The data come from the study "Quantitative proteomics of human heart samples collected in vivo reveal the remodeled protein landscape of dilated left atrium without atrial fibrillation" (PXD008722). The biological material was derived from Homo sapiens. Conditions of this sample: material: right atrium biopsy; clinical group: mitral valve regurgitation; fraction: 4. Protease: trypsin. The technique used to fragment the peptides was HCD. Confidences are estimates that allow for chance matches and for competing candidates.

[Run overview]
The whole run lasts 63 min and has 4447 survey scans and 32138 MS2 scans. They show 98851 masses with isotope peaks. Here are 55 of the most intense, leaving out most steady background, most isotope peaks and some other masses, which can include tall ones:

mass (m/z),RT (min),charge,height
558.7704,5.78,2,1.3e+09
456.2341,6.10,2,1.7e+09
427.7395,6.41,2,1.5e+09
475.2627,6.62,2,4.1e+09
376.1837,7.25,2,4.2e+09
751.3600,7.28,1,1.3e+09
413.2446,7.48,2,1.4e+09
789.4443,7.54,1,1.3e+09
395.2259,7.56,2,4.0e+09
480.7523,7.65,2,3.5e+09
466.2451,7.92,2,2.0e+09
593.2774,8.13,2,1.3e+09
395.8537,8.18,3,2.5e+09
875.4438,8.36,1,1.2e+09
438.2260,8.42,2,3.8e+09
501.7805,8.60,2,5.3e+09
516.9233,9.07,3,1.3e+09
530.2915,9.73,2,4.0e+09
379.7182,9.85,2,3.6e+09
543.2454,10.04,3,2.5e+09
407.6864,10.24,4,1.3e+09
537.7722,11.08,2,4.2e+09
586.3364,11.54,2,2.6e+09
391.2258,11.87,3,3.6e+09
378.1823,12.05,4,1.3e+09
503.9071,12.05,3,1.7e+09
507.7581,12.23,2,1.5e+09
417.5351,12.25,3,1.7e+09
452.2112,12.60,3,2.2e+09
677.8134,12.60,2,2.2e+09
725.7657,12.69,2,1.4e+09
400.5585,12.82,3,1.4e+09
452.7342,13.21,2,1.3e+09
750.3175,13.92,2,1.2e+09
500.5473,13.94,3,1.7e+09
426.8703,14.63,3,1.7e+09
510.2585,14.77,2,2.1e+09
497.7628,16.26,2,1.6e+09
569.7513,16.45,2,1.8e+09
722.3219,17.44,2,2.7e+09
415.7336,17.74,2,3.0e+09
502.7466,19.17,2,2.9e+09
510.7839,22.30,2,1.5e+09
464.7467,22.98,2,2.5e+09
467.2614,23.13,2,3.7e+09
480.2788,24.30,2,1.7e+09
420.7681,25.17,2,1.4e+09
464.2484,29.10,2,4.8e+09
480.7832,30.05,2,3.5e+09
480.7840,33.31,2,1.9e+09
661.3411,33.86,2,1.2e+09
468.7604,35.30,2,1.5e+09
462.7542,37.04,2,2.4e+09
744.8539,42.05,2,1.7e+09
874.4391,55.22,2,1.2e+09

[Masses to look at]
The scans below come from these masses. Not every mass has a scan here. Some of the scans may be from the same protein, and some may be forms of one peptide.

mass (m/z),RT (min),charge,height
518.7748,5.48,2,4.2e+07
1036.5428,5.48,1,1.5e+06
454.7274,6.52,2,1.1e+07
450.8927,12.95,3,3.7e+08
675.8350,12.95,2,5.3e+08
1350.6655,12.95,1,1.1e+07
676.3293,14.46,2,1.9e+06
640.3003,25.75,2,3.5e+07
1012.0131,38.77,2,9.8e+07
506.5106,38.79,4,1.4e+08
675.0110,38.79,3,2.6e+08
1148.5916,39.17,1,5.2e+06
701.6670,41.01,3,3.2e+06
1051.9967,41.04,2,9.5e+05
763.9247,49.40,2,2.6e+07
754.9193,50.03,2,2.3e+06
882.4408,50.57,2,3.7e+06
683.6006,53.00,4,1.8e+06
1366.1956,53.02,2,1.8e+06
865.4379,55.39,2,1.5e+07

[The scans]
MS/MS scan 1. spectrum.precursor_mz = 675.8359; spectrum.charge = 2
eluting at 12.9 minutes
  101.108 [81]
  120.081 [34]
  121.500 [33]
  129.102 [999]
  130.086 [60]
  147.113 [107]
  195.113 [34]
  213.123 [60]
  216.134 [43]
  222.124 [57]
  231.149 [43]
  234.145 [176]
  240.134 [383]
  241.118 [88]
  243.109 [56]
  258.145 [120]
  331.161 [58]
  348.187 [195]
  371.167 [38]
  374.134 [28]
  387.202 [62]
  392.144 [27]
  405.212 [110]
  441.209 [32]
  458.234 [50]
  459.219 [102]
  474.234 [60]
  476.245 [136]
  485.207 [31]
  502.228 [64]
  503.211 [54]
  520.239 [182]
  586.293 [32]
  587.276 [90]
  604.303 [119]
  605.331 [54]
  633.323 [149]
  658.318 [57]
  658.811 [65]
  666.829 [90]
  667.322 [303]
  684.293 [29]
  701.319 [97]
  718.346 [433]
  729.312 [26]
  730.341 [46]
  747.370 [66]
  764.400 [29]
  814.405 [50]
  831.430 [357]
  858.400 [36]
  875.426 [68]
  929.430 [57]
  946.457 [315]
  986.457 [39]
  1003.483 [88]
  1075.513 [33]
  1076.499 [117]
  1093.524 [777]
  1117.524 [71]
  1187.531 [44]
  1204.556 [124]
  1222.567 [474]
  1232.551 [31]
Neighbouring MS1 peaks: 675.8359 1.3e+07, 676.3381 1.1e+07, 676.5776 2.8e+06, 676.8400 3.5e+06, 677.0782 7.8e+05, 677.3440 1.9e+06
Marked peaks: 147.11 is y1 | 234.15 is y2 | 348.19 is y3 | 476.25 is y4 | 604.30 is y5 | 718.35 is y6 | 831.43 is y7 | 946.46 is y8 | 1093.52 is y9 | 1222.57 is y10 | 258.15 is b2 | 405.21 is b3 | 520.24 is b4 | 633.32 is b5 | 747.37 is b6 | 875.43 is b7 | 1003.48 is b8 | 1117.52 is b9 | 1204.56 is b10 | 129.10 is y1-H2O | 130.09 is y1-NH3 | 216.13 is y2-H2O | 331.16 is y3-NH3 | 458.23 is y4-H2O | 459.22 is y4-NH3 | 586.29 is y5-H2O | 587.28 is y5-NH3 | 701.32 is y6-NH3 | 814.41 is y7-NH3 | 929.43 is y8-NH3 | 1075.51 is y9-H2O | 1076.50 is y9-NH3 | 240.13 is b2-H2O | 241.12 is b2-NH3 | 387.20 is b3-H2O | 502.23 is b4-H2O | 503.21 is b4-NH3 | 730.34 is b6-NH3 | 858.40 is b7-NH3 | 986.46 is b8-NH3 | 1187.53 is b10-NH3 | 101.11 is a1 | 605.33 is a5 | 666.83 is parent-H2O++ | 667.32 is parent-NH3++ | 243.11 is NQ internal | 371.17 is NQQ internal | 374.13 is EFD-H2O internal | 392.14 is EFD internal | 485.21 is NQQN internal | 120.08 is Imm-F
Top hit: KEFDINQQNSK
Confidence: 0.99
Source protein: Myosin-6 (MYH6, P13533)

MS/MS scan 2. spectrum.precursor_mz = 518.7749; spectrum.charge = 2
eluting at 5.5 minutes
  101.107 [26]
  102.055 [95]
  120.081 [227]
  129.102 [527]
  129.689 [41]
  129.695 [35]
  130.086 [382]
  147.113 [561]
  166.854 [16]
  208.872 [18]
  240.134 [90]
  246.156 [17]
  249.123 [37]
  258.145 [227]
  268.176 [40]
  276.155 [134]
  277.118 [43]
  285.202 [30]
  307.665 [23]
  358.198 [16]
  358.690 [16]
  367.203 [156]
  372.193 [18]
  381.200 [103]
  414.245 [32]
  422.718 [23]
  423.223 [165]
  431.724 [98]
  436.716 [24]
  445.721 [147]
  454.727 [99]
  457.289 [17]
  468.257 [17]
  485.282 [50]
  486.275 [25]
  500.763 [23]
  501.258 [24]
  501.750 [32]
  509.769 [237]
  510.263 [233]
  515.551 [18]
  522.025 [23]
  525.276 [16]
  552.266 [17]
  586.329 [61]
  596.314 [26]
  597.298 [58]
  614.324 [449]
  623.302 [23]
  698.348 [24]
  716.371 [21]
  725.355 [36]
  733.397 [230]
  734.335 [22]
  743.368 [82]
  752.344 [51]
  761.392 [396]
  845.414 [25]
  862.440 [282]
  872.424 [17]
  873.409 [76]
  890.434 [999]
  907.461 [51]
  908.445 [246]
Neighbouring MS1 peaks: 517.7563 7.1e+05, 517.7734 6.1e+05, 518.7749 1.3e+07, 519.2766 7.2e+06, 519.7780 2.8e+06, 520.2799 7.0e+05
Marked peaks: 147.11 is y1 | 276.16 is y2 | 423.22 is y3 | 552.27 is y4 | 623.30 is y5 | 752.34 is y6 | 908.45 is y7 | 454.73 is y7++ | 285.20 is b2 | 414.25 is b3 | 485.28 is b4 | 614.32 is b5 | 307.67 is b5++ | 761.39 is b6 | 381.20 is b6++ | 890.43 is b7 | 445.72 is b7++ | 129.10 is y1-H2O | 130.09 is y1-NH3 | 258.15 is y2-H2O | 734.34 is y6-H2O | 268.18 is b2-NH3 | 468.26 is b4-NH3 | 596.31 is b5-H2O | 597.30 is b5-NH3 | 372.19 is b6-H2O++ | 872.42 is b7-H2O | 873.41 is b7-NH3 | 436.72 is b7-H2O++ | 101.11 is a1 | 457.29 is a4 | 586.33 is a5 | 733.40 is a6 | 862.44 is a7 | 509.77 is parent-H2O++ | 510.26 is parent-NH3++ | 249.12 is EF-CO internal | 277.12 is EF internal | 102.06 is Imm-E | 120.08 is Imm-F
Top hit: KREAEFQ[Deamidated]K
Confidence: 0.99
Source protein: Myosin-6 (MYH6, P13533) (or a close relative)

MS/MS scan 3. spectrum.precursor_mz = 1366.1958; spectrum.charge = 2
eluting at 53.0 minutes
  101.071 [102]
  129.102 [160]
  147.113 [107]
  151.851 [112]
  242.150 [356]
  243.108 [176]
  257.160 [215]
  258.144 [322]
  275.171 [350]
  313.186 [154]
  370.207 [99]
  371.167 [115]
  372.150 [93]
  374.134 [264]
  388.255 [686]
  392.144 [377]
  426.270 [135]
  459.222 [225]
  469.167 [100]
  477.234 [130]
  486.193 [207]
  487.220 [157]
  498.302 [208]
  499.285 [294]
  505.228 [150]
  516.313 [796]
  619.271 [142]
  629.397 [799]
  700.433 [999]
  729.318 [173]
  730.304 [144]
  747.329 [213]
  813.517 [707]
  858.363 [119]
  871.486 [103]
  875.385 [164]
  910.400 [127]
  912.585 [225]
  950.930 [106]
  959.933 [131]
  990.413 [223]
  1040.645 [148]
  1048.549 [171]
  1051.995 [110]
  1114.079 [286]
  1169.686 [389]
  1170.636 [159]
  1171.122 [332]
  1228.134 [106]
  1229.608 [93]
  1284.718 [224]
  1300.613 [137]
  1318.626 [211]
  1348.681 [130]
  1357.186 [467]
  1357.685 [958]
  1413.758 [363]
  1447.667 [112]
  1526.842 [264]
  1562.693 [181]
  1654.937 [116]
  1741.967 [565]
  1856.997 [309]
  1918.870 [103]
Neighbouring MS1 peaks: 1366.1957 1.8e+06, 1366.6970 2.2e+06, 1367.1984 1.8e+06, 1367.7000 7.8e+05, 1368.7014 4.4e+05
Marked peaks: 147.11 is y1 | 275.17 is y2 | 388.26 is y3 | 516.31 is y4 | 629.40 is y5 | 700.43 is y6 | 813.52 is y7 | 912.59 is y8 | 1040.65 is y9 | 1169.69 is y10 | 1284.72 is y11 | 1413.76 is y12 | 1526.84 is y13 | 1654.94 is y14 | 1741.97 is y15 | 871.49 is y15++ | 1857.00 is y16 | 1114.08 is y19++ | 1228.13 is y21++ | 392.14 is b3 | 505.23 is b4 | 619.27 is b5 | 747.33 is b6 | 875.39 is b7 | 990.41 is b8 | 1318.63 is b11 | 1447.67 is b12 | 1562.69 is b13 | 910.40 is b15++ | 1918.87 is b16 | 959.93 is b16++ | 1052.00 is b18++ | 129.10 is y1-H2O | 257.16 is y2-H2O | 258.14 is y2-NH3 | 498.30 is y4-H2O | 499.29 is y4-NH3 | 1048.55 is y18-NH3++ | 374.13 is b3-H2O | 487.22 is b4-H2O | 729.32 is b6-H2O | 730.30 is b6-NH3 | 858.36 is b7-NH3 | 1300.61 is b11-H2O | 950.93 is b16-H2O++ | 477.23 is a4 | 1357.19 is parent-H2O++ | 1357.69 is parent-NH3++ | 242.15 is LQ internal | 243.11 is NQ internal | 313.19 is ALQ internal | 370.21 is QLQ internal | 371.17 is NQQ internal | 372.15 is QQN[Deamidated] internal | 426.27 is LALQ internal | 459.22 is QN[Deamidated]SK internal | 486.19 is NQQN[Deamidated] internal | 101.07 is Imm-Q
Top hit: EFDINQQN[Deamidated]SKIEDEQVLALQLQK
Confidence: 0.99
Source protein: Myosin-6 (MYH6, P13533)

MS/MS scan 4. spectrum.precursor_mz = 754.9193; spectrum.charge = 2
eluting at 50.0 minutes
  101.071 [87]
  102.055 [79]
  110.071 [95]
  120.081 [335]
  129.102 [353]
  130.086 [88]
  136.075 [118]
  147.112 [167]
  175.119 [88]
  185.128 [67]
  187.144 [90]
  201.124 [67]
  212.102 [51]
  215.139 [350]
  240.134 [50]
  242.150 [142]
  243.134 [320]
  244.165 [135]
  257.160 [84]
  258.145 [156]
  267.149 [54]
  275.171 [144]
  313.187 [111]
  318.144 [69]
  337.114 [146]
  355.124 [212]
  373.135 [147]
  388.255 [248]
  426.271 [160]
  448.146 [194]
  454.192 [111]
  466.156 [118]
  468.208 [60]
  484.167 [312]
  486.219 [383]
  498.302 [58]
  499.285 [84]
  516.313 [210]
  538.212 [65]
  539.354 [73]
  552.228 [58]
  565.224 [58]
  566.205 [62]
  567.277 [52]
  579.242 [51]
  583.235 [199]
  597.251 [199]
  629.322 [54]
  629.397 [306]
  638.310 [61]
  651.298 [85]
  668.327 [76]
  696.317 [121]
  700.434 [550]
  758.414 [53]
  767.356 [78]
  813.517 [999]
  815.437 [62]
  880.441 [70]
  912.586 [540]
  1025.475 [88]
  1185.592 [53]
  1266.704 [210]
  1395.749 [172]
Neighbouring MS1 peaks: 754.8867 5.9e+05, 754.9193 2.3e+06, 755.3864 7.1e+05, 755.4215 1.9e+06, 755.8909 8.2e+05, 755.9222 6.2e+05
Compared with scan 3, this peptide measures about 1222.55 Da lighter. Recurring here: that scan's y1, y2, y3, y4, y5, y6, y7 and y8. Shifted by that mass: that scan's b16 to 696.32 (b6 here).
Marked peaks: 147.11 is y1 | 275.17 is y2 | 388.26 is y3 | 516.31 is y4 | 629.40 is y5 | 700.43 is y6 | 813.52 is y7 | 912.59 is y8 | 1266.70 is y11 | 1395.75 is y12 | 243.13 is b2 | 597.25 is b5 | 696.32 is b6 | 880.44 is b8 | 129.10 is y1-H2O | 130.09 is y1-NH3 | 257.16 is y2-H2O | 258.15 is y2-NH3 | 498.30 is y4-H2O | 499.29 is y4-NH3 | 579.24 is b5-H2O | 215.14 is a2 | 668.33 is a6 | 185.13 is LA internal | 242.15 is LQ internal | 313.19 is ALQ internal | 337.11 is D[Dehydrated]EQ-H2O internal | 355.12 is D[Dehydrated]EQ internal | 426.27 is LALQ internal | 454.19 is D[Dehydrated]EQV internal | 484.17 is ED[Dehydrated]EQ internal | 101.07 is Imm-Q | 102.06 is Imm-E
Top hit: IED[Dehydrated]EQVLALQLQK
Confidence: 0.75
Other candidates: IEDE[Dehydrated]QVLALQLQK [0.15]
Too few site-determining ions to place the modification firmly.
Source protein: Myosin-6 (MYH6, P13533)

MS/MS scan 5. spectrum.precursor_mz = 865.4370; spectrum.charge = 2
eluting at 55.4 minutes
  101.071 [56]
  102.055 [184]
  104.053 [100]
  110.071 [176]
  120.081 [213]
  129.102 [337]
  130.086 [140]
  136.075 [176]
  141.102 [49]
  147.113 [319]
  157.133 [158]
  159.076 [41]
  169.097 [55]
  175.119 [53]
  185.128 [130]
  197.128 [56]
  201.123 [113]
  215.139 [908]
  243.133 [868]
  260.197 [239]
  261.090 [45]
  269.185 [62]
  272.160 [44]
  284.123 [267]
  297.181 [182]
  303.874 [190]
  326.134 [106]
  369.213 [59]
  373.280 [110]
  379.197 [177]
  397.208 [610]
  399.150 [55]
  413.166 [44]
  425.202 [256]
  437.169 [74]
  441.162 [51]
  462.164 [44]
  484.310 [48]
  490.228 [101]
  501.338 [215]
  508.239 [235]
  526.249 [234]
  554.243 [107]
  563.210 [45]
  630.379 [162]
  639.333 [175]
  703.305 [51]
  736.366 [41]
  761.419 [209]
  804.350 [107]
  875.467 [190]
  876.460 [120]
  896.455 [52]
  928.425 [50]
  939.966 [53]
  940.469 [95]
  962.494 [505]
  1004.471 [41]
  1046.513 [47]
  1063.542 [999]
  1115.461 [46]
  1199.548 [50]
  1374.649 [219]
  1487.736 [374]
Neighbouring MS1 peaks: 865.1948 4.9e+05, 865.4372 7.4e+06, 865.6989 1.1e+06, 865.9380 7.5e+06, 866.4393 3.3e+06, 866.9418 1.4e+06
Marked peaks: 147.11 is y1 | 260.20 is y2 | 373.28 is y3 | 501.34 is y4 | 630.38 is y5 | 761.42 is y6 | 875.47 is y7 | 962.49 is y8 | 1063.54 is y9 | 1374.65 is y12 | 1487.74 is y13 | 243.13 is b2 | 129.10 is y1-H2O | 130.09 is y1-NH3 | 484.31 is y4-NH3 | 1046.51 is y9-NH3 | 215.14 is a2 | 201.12 is VT internal | 261.09 is ME internal | 326.13 is LD[Dehydrated]D internal | 413.17 is D[Dehydrated]DVT internal | 425.20 is LD[Dehydrated]DV internal | 462.16 is SNME internal | 101.07 is Imm-Q | 102.06 is Imm-E | 104.05 is Imm-M
Top hit: LELD[Dehydrated]DVTSNMEQIIK
Confidence: 0.45
Other candidates: LELDD[Dehydrated]VTSNMEQIIK [0.45]
Too few site-determining ions to place the modification firmly.
Source protein: Myosin-6 (MYH6, P13533) (or a close relative)

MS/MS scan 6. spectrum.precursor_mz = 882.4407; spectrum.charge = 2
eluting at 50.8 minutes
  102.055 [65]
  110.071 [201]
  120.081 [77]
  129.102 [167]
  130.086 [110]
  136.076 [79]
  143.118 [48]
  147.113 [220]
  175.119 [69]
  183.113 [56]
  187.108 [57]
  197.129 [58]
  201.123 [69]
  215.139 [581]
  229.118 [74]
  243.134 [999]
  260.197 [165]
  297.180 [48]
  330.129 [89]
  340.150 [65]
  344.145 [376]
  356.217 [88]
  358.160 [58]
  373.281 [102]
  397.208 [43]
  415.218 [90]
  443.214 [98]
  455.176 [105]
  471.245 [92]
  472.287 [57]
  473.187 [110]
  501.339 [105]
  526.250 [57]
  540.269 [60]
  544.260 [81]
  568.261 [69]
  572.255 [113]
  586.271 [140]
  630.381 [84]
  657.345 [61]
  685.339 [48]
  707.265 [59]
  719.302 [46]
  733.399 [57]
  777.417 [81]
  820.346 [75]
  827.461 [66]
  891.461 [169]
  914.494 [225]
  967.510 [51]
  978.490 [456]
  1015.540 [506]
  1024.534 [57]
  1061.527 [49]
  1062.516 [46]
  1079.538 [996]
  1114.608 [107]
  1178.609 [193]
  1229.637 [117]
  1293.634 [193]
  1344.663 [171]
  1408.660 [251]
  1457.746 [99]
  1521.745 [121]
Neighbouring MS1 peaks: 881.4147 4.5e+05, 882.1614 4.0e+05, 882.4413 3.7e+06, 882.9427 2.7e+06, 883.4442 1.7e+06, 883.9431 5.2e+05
Marked peaks: 147.11 is y1 | 260.20 is y2 | 373.28 is y3 | 501.34 is y4 | 630.38 is y5 | 777.42 is y6 | 891.46 is y7 | 978.49 is y8 | 1079.54 is y9 | 540.27 is y9++ | 1178.61 is y10 | 1293.63 is y11 | 1408.66 is y12 | 1521.75 is y13 | 243.13 is b2 | 356.22 is b3 | 471.25 is b4 | 586.27 is b5 | 685.34 is b6 | 129.10 is y1-H2O | 130.09 is y1-NH3 | 827.46 is y7-CH4SO | 914.49 is y8-CH4SO | 1015.54 is y9-CH4SO | 1061.53 is y9-H2O | 1062.52 is y9-NH3 | 1114.61 is y10-CH4SO | 1229.64 is y11-CH4SO | 1344.66 is y12-CH4SO | 1457.75 is y13-CH4SO | 568.26 is b5-H2O | 215.14 is a2 | 657.35 is a6 | 183.11 is VT-H2O internal | 201.12 is VT internal | 229.12 is LD internal | 330.13 is DDV internal | 340.15 is ELD-H2O internal | 344.15 is LDD internal | 358.16 is ELD internal | 443.21 is LDDV internal | 473.19 is ELDD internal | 102.06 is Imm-E
Top hit: LELDDVTSNM[Oxidation]EQIIK
Confidence: 0.99
Source protein: Myosin-6 (MYH6, P13533) (or a close relative)

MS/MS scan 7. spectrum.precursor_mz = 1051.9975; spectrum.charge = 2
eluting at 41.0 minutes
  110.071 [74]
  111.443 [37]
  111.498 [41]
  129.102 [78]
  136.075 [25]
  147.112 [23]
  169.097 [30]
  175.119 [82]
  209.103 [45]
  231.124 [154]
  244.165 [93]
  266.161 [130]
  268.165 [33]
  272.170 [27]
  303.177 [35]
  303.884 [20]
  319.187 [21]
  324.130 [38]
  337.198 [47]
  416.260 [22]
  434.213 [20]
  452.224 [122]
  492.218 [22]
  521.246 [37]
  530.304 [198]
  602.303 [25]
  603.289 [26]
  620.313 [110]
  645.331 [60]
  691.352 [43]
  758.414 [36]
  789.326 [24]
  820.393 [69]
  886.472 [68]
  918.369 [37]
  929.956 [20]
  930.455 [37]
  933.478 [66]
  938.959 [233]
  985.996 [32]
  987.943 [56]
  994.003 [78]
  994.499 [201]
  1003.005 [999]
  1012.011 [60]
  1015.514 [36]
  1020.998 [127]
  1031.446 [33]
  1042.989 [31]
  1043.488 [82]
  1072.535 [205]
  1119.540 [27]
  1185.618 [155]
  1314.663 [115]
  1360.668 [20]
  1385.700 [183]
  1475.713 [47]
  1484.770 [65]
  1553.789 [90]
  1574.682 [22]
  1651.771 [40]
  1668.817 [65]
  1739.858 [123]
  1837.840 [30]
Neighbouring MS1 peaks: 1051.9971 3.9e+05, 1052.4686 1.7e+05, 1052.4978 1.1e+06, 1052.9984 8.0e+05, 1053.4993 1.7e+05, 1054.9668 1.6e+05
Marked peaks: 175.12 is y1 | 303.18 is y2 | 416.26 is y3 | 530.30 is y4 | 645.33 is y5 | 758.41 is y6 | 886.47 is y7 | 1015.51 is y8 | 1072.54 is y9 | 1185.62 is y10 | 1314.66 is y11 | 1385.70 is y12 | 1484.77 is y13 | 1651.77 is y14 | 1837.84 is y16 | 987.94 is y17++ | 266.16 is b2 | 337.20 is b3 | 452.22 is b4 | 789.33 is b7 | 918.37 is b8 | 1031.45 is b9 | 1553.79 is y14-H3PO4 | 1668.82 is y15-H3PO4 | 1739.86 is y16-H3PO4 | 938.96 is y17-H3PO4++ | 319.19 is b3-H2O | 434.21 is b4-H2O | 521.25 is b5-H3PO4 | 620.31 is b6-H3PO4 | 691.35 is b7-H3PO4 | 820.39 is b8-H3PO4 | 933.48 is b9-H3PO4 | 1119.54 is b11-H3PO4 | 1475.71 is b14-H3PO4 | 1003.01 is parent-H3PO4++ | 1042.99 is parent-H2O++ | 1043.49 is parent-NH3++ | 209.10 is HA internal | 324.13 is HAD internal | 110.07 is Imm-H
Top hit: KHADS[Phospho]VAELGEQIDNLQR
Confidence: 0.99
Source protein: Myosin-6 (MYH6, P13533) (or a close relative)

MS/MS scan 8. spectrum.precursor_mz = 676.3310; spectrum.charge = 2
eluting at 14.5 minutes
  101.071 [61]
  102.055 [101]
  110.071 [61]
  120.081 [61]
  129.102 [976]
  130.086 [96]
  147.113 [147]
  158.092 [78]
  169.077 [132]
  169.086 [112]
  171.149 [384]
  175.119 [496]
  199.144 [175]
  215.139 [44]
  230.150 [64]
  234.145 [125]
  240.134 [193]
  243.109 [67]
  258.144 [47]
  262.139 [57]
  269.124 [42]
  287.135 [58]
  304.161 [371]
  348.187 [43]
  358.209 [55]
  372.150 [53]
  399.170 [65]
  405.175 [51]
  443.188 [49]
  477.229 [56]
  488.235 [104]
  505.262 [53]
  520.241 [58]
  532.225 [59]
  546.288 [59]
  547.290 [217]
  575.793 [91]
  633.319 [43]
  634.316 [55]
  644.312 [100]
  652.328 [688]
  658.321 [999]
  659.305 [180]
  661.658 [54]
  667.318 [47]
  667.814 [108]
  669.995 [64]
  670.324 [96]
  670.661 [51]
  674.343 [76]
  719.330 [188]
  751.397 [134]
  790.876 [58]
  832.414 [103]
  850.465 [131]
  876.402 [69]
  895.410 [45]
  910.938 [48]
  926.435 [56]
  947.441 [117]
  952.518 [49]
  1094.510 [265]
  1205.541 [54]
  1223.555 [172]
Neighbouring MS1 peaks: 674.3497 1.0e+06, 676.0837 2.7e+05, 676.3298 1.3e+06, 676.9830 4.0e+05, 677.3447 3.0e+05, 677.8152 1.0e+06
Against scan 1, this peptide measures about 0.99 Da heavier. Recurring here: that scan's b2, b4, b5, y1, y2 and y3. Moved by the same mass: that scan's b10 to 1205.54, y4 to 477.23, y6 to 719.33, y7 to 832.41, y8 to 947.44.
Marked peaks: 147.11 is y1 | 234.15 is y2 | 348.19 is y3 | 477.23 is y4 | 719.33 is y6 | 832.41 is y7 | 947.44 is y8 | 1094.51 is y9 | 1223.56 is y10 | 258.14 is b2 | 520.24 is b4 | 633.32 is b5 | 1205.54 is b10 | 129.10 is y1-H2O | 130.09 is y1-NH3 | 240.13 is b2-H2O | 230.15 is a2 | 667.32 is parent-H2O++ | 667.81 is parent-NH3++ | 372.15 is NQQ[Deamidated] internal | 101.07 is Imm-Q | 102.06 is Imm-E | 120.08 is Imm-F
Top hit: KEFDINQQ[Deamidated]NSK
Confidence: 0.60
Other candidates: KEFDINQ[Deamidated]QNSK [0.25]; KEFDIN[Deamidated]QQNSK [0.15]
Too few site-determining ions to place the modification firmly.
Source protein: Myosin-6 (MYH6, P13533)

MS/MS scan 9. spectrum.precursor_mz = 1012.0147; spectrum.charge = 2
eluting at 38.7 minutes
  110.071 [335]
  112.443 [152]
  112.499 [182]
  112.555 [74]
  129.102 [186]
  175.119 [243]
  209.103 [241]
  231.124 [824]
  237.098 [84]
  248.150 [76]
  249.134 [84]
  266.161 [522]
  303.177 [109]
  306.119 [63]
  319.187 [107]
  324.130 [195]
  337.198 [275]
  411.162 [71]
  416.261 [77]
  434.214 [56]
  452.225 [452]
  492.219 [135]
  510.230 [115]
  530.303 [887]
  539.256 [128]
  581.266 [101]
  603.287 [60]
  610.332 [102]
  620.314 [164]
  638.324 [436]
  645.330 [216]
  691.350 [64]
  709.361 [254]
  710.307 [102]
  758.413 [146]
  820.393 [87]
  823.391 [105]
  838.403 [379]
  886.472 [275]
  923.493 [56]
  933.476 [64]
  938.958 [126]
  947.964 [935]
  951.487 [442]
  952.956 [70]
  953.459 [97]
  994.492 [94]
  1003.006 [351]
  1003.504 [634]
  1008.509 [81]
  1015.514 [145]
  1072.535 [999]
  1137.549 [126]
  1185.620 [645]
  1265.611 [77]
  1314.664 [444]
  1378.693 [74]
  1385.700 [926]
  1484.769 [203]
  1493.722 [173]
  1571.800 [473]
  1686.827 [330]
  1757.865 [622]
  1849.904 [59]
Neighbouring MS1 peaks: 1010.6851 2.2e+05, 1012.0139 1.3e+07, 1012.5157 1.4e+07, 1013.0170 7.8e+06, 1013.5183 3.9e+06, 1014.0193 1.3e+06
Compared with scan 7, the neutral mass is about 79.97 Da lighter. Recurring here: that scan's y6, y7, y8, y9, y10, y11, y12 and y13. Moved by the same mass: that scan's b7 to 709.36, b8 to 838.40, b9 to 951.49, y14 to 1571.80, y16 to 1757.87.
Marked peaks: 175.12 is y1 | 303.18 is y2 | 416.26 is y3 | 530.30 is y4 | 645.33 is y5 | 758.41 is y6 | 886.47 is y7 | 1015.51 is y8 | 1072.54 is y9 | 1185.62 is y10 | 1314.66 is y11 | 1385.70 is y12 | 1484.77 is y13 | 1571.80 is y14 | 1686.83 is y15 | 1757.87 is y16 | 947.96 is y17++ | 266.16 is b2 | 337.20 is b3 | 452.23 is b4 | 539.26 is b5 | 638.32 is b6 | 709.36 is b7 | 838.40 is b8 | 951.49 is b9 | 1008.51 is b10 | 1137.55 is b11 | 1265.61 is b12 | 1378.69 is b13 | 1493.72 is b14 | 938.96 is y17-H2O++ | 248.15 is b2-H2O | 249.13 is b2-NH3 | 319.19 is b3-H2O | 434.21 is b4-H2O | 620.31 is b6-H2O | 691.35 is b7-H2O | 820.39 is b8-H2O | 933.48 is b9-H2O | 610.33 is a6 | 923.49 is a9 | 1003.01 is parent-H2O++ | 1003.50 is parent-NH3++ | 209.10 is HA internal | 324.13 is HAD internal | 411.16 is HADS internal | 110.07 is Imm-H
Top hit: KHADSVAELGEQIDNLQR
Confidence: 0.99
Source protein: Myosin-6 (MYH6, P13533) (or a close relative)

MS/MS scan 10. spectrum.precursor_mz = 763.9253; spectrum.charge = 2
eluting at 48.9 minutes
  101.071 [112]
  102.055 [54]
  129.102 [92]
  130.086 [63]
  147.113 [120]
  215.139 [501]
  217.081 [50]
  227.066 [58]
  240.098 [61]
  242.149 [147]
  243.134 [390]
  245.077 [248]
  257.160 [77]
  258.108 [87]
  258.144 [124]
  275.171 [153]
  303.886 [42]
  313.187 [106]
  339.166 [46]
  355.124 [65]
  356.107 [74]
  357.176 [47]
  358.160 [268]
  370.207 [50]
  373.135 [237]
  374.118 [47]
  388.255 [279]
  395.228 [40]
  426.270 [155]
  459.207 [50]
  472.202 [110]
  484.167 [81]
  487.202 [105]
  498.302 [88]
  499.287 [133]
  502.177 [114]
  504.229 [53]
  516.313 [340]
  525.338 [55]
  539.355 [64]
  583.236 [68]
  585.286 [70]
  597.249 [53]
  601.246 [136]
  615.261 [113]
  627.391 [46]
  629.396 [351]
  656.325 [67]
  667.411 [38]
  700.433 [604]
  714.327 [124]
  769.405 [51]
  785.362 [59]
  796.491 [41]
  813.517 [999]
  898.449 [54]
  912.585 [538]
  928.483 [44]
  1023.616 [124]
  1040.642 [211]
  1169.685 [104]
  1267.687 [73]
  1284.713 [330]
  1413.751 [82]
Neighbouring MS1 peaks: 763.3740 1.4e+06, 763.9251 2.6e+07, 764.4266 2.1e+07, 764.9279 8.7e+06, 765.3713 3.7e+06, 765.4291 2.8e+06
Compared with scan 3, the neutral mass is about 1204.54 Da lighter. The peaks in common include that scan's y5, y6, y7, y8, y9, y10, y11 and y12. Shifted by that mass: that scan's b12 to 243.13 (b2 here), b13 to 358.16 (b3 here), b16 to 714.33 (b6 here).
Marked peaks: 147.11 is y1 | 275.17 is y2 | 388.26 is y3 | 516.31 is y4 | 629.40 is y5 | 700.43 is y6 | 813.52 is y7 | 912.59 is y8 | 1040.64 is y9 | 1169.69 is y10 | 1284.71 is y11 | 1413.75 is y12 | 243.13 is b2 | 358.16 is b3 | 487.20 is b4 | 615.26 is b5 | 714.33 is b6 | 898.45 is b8 | 129.10 is y1-H2O | 130.09 is y1-NH3 | 257.16 is y2-H2O | 258.14 is y2-NH3 | 498.30 is y4-H2O | 499.29 is y4-NH3 | 796.49 is y7-NH3 | 1023.62 is y9-NH3 | 1267.69 is y11-NH3 | 597.25 is b5-H2O | 215.14 is a2 | 459.21 is a4 | 217.08 is ED-CO internal | 227.07 is ED-H2O internal | 240.10 is EQ-H2O internal | 242.15 is LQ internal | 245.08 is ED internal | 258.11 is EQ internal | 313.19 is ALQ internal | 339.17 is EQV-H2O internal | 355.12 is DEQ-H2O internal | 356.11 is EDE-H2O internal | 357.18 is EQV internal | 370.21 is QLQ internal | 373.14 is DEQ internal | 374.12 is EDE internal | 426.27 is LALQ internal | 472.20 is DEQV internal | 502.18 is EDEQ internal | 101.07 is Imm-Q | 102.06 is Imm-E
Top hit: IEDEQVLALQLQK
Confidence: 0.99
Source protein: Myosin-6 (MYH6, P13533)

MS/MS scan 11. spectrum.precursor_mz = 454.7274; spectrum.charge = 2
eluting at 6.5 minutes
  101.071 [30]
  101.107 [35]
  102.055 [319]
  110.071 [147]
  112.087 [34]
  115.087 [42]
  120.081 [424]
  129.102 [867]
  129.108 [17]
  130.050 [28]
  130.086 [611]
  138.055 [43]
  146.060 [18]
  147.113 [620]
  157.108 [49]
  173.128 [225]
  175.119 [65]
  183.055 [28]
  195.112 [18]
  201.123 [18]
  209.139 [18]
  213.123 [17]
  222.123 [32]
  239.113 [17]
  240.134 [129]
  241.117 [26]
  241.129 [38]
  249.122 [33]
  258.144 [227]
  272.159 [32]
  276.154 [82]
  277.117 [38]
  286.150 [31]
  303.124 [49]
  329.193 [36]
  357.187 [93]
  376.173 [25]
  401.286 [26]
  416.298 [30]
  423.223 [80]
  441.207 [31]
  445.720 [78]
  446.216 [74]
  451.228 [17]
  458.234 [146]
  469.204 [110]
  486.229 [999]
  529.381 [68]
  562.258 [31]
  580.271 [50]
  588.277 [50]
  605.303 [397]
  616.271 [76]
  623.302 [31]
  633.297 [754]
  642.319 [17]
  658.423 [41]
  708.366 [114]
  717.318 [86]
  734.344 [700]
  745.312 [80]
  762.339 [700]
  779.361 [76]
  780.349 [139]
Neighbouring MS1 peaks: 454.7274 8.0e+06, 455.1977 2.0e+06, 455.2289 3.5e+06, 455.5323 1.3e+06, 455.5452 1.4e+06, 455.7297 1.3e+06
Against scan 2, the neutral mass is about 128.10 Da lighter. Recurring here: that scan's y1, y2, y3 and y5. Shifted by that mass: that scan's b3 to 286.15 (b2 here), b4 to 357.19 (b3 here), b5 to 486.23 (b4 here), b6 to 633.30 (b5 here), b7 to 762.34 (b6 here).
Marked peaks: 147.11 is y1 | 276.15 is y2 | 423.22 is y3 | 623.30 is y5 | 286.15 is b2 | 357.19 is b3 | 486.23 is b4 | 633.30 is b5 | 762.34 is b6 | 129.10 is y1-H2O | 130.09 is y1-NH3 | 258.14 is y2-H2O | 469.20 is b4-NH3 | 616.27 is b5-NH3 | 745.31 is b6-NH3 | 329.19 is a3 | 458.23 is a4 | 605.30 is a5 | 734.34 is a6 | 445.72 is parent-H2O++ | 446.22 is parent-NH3++ | 249.12 is EF-CO internal | 277.12 is EF internal | 101.11 is Imm-K | 102.06 is Imm-E | 112.09 is Imm-R-NH3 | 120.08 is Imm-F
Top hit: REAEFQ[Deamidated]K
Confidence: 0.99
Source protein: Myosin-6 (MYH6, P13533) (or a close relative)

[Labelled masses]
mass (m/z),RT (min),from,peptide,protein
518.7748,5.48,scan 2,KREAEFQ[Deamidated]K,MYH6 (or a close relative)
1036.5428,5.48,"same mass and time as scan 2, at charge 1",KREAEFQ[Deamidated]K,MYH6 (or a close relative)
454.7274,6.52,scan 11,REAEFQ[Deamidated]K,MYH6 (or a close relative)
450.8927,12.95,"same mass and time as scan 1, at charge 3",KEFDINQQNSK,MYH6
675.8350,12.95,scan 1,KEFDINQQNSK,MYH6
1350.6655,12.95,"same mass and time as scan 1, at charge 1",KEFDINQQNSK,MYH6
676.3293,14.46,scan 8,KEFDINQQ[Deamidated]NSK (site uncertain),MYH6
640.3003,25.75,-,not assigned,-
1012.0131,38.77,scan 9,KHADSVAELGEQIDNLQR,MYH6 (or a close relative)
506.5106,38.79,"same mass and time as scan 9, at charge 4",KHADSVAELGEQIDNLQR,MYH6 (or a close relative)
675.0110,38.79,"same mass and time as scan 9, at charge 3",KHADSVAELGEQIDNLQR,MYH6 (or a close relative)
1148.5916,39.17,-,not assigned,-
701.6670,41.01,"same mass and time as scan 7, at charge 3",KHADS[Phospho]VAELGEQIDNLQR,MYH6 (or a close relative)
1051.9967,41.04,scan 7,KHADS[Phospho]VAELGEQIDNLQR,MYH6 (or a close relative)
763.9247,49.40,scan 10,IEDEQVLALQLQK,MYH6
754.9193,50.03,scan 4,IED[Dehydrated]EQVLALQLQK (site uncertain),MYH6
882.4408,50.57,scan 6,LELDDVTSNM[Oxidation]EQIIK,MYH6 (or a close relative)
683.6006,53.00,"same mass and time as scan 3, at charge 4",EFDINQQN[Deamidated]SKIEDEQVLALQLQK,MYH6
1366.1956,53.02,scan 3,EFDINQQN[Deamidated]SKIEDEQVLALQLQK,MYH6
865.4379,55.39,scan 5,LELD[Dehydrated]DVTSNMEQIIK (site uncertain),MYH6 (or a close relative)

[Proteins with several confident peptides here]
- Scans 1, 2, 3, 4, 5, 6, 7, 8, 9, 10 and 11: 7 peptides of Myosin-6 (MYH6, P13533). These scans cover residues 1085-1108, 1168-1175, 1197-1214 and 1228-1242 of its 1939 residues. 4 of the peptides could also come from a close relative.